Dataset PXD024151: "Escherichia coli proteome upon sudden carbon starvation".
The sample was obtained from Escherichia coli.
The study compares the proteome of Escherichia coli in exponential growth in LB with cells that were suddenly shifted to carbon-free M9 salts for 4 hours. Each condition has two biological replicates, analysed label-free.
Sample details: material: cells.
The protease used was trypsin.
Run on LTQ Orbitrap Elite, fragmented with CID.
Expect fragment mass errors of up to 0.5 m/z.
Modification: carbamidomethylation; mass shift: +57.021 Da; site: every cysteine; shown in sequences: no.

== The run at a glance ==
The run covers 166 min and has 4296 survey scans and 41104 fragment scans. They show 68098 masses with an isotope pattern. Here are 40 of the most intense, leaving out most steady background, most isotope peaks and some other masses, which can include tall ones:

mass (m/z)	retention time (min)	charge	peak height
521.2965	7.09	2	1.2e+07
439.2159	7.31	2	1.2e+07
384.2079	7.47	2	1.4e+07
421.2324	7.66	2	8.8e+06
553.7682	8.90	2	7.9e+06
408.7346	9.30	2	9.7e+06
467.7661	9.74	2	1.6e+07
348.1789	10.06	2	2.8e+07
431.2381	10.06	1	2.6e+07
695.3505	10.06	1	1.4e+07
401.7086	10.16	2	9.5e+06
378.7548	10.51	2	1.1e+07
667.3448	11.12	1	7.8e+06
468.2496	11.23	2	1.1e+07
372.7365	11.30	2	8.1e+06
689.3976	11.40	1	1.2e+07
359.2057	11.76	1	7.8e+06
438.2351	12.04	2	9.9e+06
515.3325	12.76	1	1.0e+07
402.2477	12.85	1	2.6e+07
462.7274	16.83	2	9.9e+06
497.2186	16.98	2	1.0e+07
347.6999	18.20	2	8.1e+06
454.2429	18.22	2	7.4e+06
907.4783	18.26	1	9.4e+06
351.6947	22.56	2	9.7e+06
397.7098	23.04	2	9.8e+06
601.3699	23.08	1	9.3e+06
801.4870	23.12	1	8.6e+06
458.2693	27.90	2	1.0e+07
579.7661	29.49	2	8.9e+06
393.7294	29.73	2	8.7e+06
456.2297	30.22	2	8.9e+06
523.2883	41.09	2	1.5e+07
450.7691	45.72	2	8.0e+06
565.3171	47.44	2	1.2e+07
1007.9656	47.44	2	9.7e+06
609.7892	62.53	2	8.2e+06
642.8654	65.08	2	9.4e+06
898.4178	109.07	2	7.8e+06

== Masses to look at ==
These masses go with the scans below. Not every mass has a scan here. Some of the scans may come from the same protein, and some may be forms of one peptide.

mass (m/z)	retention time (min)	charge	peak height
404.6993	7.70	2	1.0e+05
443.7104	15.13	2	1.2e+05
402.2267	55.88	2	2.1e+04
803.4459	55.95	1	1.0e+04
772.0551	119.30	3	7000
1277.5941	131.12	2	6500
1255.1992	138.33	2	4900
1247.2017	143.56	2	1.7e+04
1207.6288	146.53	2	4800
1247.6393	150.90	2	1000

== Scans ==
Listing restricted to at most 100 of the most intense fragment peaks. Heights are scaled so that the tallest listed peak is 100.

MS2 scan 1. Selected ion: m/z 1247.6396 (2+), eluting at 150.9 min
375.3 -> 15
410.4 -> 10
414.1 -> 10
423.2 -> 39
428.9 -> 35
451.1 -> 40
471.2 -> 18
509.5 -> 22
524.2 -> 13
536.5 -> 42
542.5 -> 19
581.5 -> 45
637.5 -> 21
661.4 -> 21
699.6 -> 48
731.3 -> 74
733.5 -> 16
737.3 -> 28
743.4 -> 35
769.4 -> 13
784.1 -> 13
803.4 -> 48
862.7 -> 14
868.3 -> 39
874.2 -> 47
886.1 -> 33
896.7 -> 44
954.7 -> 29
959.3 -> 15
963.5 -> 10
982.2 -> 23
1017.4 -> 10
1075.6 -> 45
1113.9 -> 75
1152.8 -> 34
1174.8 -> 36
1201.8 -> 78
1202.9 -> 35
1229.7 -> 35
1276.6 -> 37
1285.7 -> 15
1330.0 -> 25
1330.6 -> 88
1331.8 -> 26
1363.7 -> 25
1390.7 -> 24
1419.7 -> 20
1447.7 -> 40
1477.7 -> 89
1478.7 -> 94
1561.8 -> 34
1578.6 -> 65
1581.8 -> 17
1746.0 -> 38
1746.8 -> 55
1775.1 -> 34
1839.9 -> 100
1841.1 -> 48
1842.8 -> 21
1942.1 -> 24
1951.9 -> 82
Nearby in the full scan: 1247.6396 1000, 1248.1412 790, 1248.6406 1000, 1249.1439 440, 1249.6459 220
Annotation: 1839.9 y17, 1478.7 y14 M+1, 1477.7 y14, 1330.6 y13, 1201.8 y12, 731.3 y7, 1578.6 y15, 1841.1 y17 M+1, 423.2 b6-18, 1202.9 y12 M+1, 1331.8 y13 M+1, 1390.7 b14-17, 637.5 b8-18, 471.2 y5-18, 959.3 y9, 1017.4 b11
Likeliest peptide: ALAGAGLTCTTFENGAEVLEALASK
Conf.: very likely
Protein: DNA-binding transcriptional regulator NtrC (glnG, P0AFB9)

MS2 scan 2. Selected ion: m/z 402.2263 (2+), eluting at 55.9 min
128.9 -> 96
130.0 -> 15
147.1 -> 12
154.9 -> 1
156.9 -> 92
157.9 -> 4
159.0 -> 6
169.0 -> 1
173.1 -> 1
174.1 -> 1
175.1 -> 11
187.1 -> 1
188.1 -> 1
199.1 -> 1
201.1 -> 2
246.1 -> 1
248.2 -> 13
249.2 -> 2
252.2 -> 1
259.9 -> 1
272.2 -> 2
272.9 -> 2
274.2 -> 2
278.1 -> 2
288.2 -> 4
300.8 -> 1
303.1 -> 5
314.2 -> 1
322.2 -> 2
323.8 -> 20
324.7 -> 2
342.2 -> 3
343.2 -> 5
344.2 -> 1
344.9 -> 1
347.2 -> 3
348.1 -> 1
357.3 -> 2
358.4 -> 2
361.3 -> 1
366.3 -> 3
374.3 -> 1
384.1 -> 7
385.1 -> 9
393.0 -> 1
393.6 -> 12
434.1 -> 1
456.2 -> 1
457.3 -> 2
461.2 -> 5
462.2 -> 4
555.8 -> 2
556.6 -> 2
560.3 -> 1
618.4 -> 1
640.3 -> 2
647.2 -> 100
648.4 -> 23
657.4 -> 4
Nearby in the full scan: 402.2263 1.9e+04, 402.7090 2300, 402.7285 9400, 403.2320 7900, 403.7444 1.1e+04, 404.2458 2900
Annotation: 647.2 y5, 128.9 a2 or y1-18, 156.9 b2, 648.4 y5 M+1, 248.2 y2, 147.1 y1, 159.0 imm(W), 461.2 y4, 343.2 b3, 657.4 b6, 347.2 y3, 457.3 b4
Likeliest peptide: GVWNVTK
Conf.: near certain
Protein: Oxidoreductase UcpA (ucpA, Q8XBJ4)

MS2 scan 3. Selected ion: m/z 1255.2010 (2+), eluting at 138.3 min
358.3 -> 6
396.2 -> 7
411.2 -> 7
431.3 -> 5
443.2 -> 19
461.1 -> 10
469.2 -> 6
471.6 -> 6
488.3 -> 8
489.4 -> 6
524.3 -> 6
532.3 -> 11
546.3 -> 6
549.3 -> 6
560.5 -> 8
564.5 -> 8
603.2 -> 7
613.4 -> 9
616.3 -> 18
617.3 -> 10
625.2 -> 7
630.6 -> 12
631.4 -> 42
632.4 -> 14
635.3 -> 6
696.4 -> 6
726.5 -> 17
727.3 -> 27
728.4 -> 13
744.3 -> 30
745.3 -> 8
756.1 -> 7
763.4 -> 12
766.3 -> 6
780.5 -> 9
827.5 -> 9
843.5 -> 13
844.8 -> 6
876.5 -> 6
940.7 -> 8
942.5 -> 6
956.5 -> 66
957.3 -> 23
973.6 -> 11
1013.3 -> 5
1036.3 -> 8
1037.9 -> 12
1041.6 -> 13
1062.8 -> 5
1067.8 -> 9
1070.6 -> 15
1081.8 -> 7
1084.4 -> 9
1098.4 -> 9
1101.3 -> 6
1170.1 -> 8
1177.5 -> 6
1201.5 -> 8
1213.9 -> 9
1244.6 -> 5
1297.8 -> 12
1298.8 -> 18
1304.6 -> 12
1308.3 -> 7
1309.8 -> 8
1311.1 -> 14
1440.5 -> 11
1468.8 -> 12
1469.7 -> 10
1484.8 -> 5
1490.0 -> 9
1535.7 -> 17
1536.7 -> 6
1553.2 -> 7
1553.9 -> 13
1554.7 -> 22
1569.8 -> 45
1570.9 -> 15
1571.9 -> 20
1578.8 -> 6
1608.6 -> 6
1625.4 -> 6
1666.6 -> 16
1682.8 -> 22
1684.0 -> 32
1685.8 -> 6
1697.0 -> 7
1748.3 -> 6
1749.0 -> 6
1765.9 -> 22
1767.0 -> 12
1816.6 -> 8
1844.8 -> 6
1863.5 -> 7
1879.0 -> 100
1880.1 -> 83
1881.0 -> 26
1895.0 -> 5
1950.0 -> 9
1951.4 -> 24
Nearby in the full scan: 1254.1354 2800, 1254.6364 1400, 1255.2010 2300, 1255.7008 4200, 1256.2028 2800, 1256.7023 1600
Annotation: 1879.0 y19, 1880.1 y19 M+1, 956.5 y10, 1569.8 y16, 631.4 b6, 744.3 y8, 727.3 y8-17, 957.3 y10 M+1, 1765.9 b17, 1682.8 y17, 616.3 y7, 1535.7 b15-18, 1070.6 a11, 1570.9 y16 M+1, 632.4 b6 M+1, 1553.9 b15, 1041.6 b10, 843.5 y9, 1468.8 y15, 1767.0 b17 M+1, 1297.8 y13, 1440.5 b14, 1469.7 y15 M+1, 617.3 y7 M+1, 1950.0 y20, 827.5 b8, 1098.4 b11, 488.3 y5, 1170.1 y23^2, 745.3 y8 M+1, 603.2 a6, 431.3 y4
Likeliest peptide: VAEM(+15.99)LAPVLTGNDLILVQGAGNIGK
Conf.: near certain
Protein: UDP-N-acetylmuramate--L-alanine ligase (murC, P17952)

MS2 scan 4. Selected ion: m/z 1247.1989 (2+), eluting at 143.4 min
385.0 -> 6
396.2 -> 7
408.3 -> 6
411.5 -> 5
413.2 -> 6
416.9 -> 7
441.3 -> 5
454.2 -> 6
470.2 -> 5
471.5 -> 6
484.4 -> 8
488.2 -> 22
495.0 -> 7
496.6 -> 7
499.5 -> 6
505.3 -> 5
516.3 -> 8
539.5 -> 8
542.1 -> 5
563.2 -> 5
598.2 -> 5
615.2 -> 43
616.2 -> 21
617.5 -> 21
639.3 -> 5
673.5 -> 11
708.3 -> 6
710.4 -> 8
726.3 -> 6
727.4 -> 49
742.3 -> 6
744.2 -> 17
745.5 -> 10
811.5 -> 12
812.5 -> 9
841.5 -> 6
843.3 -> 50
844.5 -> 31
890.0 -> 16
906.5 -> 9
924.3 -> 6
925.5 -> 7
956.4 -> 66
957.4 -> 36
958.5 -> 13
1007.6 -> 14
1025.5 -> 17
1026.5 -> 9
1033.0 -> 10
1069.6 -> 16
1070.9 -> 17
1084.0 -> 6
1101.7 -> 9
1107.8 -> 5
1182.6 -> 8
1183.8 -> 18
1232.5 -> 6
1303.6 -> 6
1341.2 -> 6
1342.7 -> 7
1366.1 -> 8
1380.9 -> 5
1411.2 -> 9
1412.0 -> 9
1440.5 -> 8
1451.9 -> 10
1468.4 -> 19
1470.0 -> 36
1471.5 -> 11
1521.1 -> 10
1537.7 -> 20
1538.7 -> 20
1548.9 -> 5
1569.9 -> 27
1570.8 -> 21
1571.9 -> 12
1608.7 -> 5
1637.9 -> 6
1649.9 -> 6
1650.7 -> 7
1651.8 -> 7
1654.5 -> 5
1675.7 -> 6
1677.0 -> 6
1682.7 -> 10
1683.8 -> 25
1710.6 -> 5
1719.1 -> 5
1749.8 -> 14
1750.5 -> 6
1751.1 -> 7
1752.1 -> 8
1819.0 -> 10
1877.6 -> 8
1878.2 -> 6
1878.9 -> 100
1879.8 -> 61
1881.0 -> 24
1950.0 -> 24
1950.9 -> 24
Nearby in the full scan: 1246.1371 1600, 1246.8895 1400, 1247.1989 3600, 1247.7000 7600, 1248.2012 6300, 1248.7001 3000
Against scan 3, this peptide measures about 16.00 Da lighter. Recurring here: scan 3's y5, y7, y8, y9, y10, y16, y19 and y20. Shifted by that mass: that scan's b6 to 615.2, b10 to 1025.5, b15 to 1537.7, b17 to 1749.8.
Annotation: 1878.9 y19, 956.4 y10, 1879.8 y19 M+1, 843.3 y9, 615.2 b6, 957.4 y10 M+1, 844.5 y9 M+1, 1569.9 y16, 1950.9 y20 M+1, 1950.0 y20, 488.2 y5, 616.2 y7, 1570.8 y16 M+1, 1537.7 b15, 1538.7 b15 M+1, 1025.5 b10, 744.2 y8, 1069.6 y11, 1007.6 b10-18, 1749.8 b17, 1026.5 b10 M+1, 906.5 b9-18, 1182.6 y12, 1650.7 b16, 1651.8 b16 M+1, 924.3 b9, 726.3 y8-18, 470.2 y5-18
Likeliest peptide: VAEMLAPVLTGNDLILVQGAGNIGK
Conf.: near certain
Protein: UDP-N-acetylmuramate--L-alanine ligase (murC, P17952)

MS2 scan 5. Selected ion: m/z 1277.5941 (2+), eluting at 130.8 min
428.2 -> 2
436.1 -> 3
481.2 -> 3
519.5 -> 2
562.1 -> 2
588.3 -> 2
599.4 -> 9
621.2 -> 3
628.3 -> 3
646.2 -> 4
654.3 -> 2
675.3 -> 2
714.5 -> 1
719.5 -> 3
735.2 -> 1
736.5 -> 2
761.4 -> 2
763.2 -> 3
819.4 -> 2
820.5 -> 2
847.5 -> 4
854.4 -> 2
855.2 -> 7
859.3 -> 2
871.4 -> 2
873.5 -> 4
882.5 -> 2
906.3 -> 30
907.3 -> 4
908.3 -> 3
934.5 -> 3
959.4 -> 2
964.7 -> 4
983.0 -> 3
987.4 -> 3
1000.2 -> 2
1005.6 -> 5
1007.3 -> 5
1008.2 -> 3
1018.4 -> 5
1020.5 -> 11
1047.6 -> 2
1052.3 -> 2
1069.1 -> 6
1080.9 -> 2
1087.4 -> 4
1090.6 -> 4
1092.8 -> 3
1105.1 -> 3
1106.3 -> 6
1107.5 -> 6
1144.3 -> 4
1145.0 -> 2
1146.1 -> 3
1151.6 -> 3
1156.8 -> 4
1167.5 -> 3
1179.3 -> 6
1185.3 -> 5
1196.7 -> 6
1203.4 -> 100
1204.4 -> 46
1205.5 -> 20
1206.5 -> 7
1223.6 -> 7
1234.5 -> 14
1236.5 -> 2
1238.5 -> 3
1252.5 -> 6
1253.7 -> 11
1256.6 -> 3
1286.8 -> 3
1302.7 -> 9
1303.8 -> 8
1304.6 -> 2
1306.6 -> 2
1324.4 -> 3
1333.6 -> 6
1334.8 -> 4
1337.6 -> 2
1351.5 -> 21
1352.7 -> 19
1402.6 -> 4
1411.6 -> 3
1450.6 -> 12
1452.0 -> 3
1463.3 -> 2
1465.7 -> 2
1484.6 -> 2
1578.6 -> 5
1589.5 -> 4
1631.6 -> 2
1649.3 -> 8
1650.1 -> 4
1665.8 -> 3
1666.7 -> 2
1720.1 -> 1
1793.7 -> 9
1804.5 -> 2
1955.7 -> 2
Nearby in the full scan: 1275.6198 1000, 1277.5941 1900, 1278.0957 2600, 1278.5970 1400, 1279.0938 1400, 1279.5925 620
Annotation: 1203.4 y11, 1204.4 y11 M+1, 906.3 y8, 1351.5 b12, 1234.5 b11-18, 1793.7 y16, 599.4 y5, 1302.7 y12, 1303.8 y12 M+1, 1333.6 b12-18, 1106.3 y10, 1252.5 b11, 1334.8 b12-18 M+1, 907.3 y8 M+1, 1087.4 b10-18, 646.2 b6, 481.2 b5-18, 987.4 y9-18, 628.3 b6-18, 436.1 y4, 959.4 b9-18
Likeliest peptide: EAGIQFDESQFVPTVSGYYSDSK
Conf.: near certain
Protein: sn-glycerol-3-phosphate-binding periplasmic protein UgpB (ugpB, P0AG81)

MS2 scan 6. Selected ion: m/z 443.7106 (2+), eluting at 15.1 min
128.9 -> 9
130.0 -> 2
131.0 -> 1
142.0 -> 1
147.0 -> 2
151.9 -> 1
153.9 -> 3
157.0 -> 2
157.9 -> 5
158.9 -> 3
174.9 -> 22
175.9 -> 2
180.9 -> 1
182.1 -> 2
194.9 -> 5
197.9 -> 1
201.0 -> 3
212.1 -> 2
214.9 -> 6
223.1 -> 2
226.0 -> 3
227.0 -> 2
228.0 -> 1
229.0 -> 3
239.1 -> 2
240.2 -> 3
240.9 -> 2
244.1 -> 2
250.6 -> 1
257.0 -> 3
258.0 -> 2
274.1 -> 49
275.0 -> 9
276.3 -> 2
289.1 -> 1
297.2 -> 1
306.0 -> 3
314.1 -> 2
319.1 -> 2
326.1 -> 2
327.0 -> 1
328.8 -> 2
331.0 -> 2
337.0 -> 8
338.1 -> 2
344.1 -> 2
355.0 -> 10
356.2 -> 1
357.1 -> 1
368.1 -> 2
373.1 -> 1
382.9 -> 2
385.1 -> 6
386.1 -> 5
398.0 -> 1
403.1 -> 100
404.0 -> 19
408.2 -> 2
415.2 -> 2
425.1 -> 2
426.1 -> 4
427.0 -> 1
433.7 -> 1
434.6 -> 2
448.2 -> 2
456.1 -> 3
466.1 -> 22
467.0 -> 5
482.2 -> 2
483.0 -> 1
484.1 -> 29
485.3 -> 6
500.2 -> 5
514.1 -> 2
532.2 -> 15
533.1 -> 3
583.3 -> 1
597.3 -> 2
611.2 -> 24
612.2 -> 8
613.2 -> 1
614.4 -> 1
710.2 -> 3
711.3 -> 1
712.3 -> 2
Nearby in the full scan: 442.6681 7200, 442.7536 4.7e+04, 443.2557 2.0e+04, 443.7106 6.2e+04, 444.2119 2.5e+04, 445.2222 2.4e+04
Annotation: 403.1 y3, 484.1 b4, 466.1 b4-18, 174.9 y1, 404.0 y3 M+1, 532.2 y4, 355.0 b3, 337.0 b3-18, 385.1 y3-18, 306.0 y2, 456.1 a4, 533.1 y4 M+1, 514.1 y4-18, 356.2 b3 M+1
Likeliest peptide: (-17.03)-QDKEPMR
Conf.: near certain
Protein: UDP-N-acetylmuramate--L-alanine ligase (murC, P17952)

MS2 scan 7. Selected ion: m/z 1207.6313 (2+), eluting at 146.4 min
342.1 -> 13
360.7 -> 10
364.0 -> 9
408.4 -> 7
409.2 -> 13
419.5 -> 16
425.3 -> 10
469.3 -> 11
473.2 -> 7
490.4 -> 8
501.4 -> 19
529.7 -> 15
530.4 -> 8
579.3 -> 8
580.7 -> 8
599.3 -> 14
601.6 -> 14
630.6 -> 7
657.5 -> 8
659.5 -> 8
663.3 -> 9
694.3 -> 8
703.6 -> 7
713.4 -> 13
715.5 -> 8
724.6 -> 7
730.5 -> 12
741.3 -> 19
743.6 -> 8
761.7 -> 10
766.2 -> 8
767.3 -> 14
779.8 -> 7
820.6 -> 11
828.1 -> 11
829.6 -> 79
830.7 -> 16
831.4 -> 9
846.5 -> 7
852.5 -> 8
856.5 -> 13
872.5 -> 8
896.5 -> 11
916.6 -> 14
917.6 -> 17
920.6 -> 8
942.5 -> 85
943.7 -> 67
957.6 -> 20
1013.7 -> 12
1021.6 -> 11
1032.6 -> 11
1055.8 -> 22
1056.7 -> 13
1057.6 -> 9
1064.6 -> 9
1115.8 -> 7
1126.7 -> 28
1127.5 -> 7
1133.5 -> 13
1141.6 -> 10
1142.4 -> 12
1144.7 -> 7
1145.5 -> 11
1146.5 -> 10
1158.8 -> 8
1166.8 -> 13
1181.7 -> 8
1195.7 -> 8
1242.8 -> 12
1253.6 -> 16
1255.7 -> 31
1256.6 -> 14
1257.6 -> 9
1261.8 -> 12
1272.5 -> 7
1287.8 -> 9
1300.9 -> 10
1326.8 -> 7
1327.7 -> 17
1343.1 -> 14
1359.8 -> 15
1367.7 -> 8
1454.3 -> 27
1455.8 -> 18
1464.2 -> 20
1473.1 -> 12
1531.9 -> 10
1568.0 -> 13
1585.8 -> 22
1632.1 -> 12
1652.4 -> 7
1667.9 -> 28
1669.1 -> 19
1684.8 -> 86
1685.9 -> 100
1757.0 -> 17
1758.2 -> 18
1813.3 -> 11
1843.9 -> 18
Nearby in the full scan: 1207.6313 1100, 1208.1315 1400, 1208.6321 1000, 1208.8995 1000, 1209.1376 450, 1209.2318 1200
Annotation: 1685.9 y15 M+1, 1684.8 y15, 942.5 y8, 829.6 y7, 1255.7 y11, 1126.7 y10, 1585.8 b15, 1055.8 y9, 1455.8 y13-18 or b14-17, 830.7 y7 M+1, 1359.8 b13, 1256.6 y11 M+1, 1056.7 y9 M+1, 730.5 b7, 1141.6 b11-18, 425.3 b4-18, 530.4 b5, 659.5 b6, 715.5 y6, 1127.5 y10 M+1, 1326.8 y12, 473.2 y4
Likeliest peptide: EISLSEAPNFAEAIINNQIQGR
Conf.: near certain
Protein: Probable acrylyl-CoA reductase AcuI (acuI, P26646)

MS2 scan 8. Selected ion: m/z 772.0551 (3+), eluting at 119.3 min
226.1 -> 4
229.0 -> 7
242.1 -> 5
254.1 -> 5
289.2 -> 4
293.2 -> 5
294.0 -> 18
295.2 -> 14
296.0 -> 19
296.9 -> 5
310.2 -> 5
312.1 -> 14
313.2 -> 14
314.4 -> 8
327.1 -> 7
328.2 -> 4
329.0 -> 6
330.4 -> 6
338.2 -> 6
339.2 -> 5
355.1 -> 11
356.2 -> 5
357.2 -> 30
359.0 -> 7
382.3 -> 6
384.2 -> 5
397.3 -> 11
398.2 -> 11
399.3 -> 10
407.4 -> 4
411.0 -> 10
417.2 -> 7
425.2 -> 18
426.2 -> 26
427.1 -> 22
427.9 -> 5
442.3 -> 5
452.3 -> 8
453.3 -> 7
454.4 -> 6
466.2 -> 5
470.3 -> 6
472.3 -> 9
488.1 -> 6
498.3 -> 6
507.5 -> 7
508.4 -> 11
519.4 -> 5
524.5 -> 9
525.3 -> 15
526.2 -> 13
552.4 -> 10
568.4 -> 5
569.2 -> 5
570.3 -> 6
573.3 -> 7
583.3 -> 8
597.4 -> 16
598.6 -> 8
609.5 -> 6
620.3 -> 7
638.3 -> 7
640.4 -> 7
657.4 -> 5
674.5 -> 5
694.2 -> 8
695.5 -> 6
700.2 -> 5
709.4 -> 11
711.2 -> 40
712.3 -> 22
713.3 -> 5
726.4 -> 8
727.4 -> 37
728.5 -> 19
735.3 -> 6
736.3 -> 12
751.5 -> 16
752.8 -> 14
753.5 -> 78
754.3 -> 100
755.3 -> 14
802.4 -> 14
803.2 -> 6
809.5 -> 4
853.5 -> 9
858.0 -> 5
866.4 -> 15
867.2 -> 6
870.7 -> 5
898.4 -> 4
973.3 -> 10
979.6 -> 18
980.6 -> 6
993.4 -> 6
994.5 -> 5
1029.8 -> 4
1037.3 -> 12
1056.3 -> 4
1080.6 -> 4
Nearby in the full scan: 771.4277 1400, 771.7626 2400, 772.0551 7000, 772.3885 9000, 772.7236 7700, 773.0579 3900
Annotation: 754.3 y13^2, 711.2 b7, 357.2 b4, 426.2 a5, 712.3 b7 M+1, 979.6 y17^2, 751.5 y7, 866.4 y8 or y15^2, 802.4 y14^2, 1037.3 y18^2, 508.4 b10-18^2, 452.3 y4, 583.3 b6, 638.3 y6, 620.3 y6-18, 242.1 b3, 289.2 y3
Likeliest peptide: AGLDPEQPPKTWQDLADYAAK
Conf.: near certain
Protein: sn-glycerol-3-phosphate-binding periplasmic protein UgpB (ugpB, P0AG81)

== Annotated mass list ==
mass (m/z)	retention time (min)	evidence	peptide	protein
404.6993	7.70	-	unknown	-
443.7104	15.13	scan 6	(-17.03)-QDKEPMR	murC
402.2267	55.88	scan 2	GVWNVTK	ucpA
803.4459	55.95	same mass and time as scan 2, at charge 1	GVWNVTK	ucpA
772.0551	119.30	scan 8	AGLDPEQPPKTWQDLADYAAK	ugpB
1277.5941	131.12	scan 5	EAGIQFDESQFVPTVSGYYSDSK	ugpB
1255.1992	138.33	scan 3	VAEM(+15.99)LAPVLTGNDLILVQGAGNIGK	murC
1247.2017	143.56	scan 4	VAEMLAPVLTGNDLILVQGAGNIGK	murC
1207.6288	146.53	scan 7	EISLSEAPNFAEAIINNQIQGR	acuI
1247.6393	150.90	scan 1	ALAGAGLTCTTFENGAEVLEALASK	glnG

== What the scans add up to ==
- Scans 3, 4 and 6: 2 peptides of UDP-N-acetylmuramate--L-alanine ligase (murC, P17952). These scans cover residues 277-283 and 446-470 of its 491 residues.
- Scans 5 and 8: 2 peptides of sn-glycerol-3-phosphate-binding periplasmic protein UgpB (ugpB, P0AG81). These scans cover residues 110-132 and 158-178 of its 438 residues.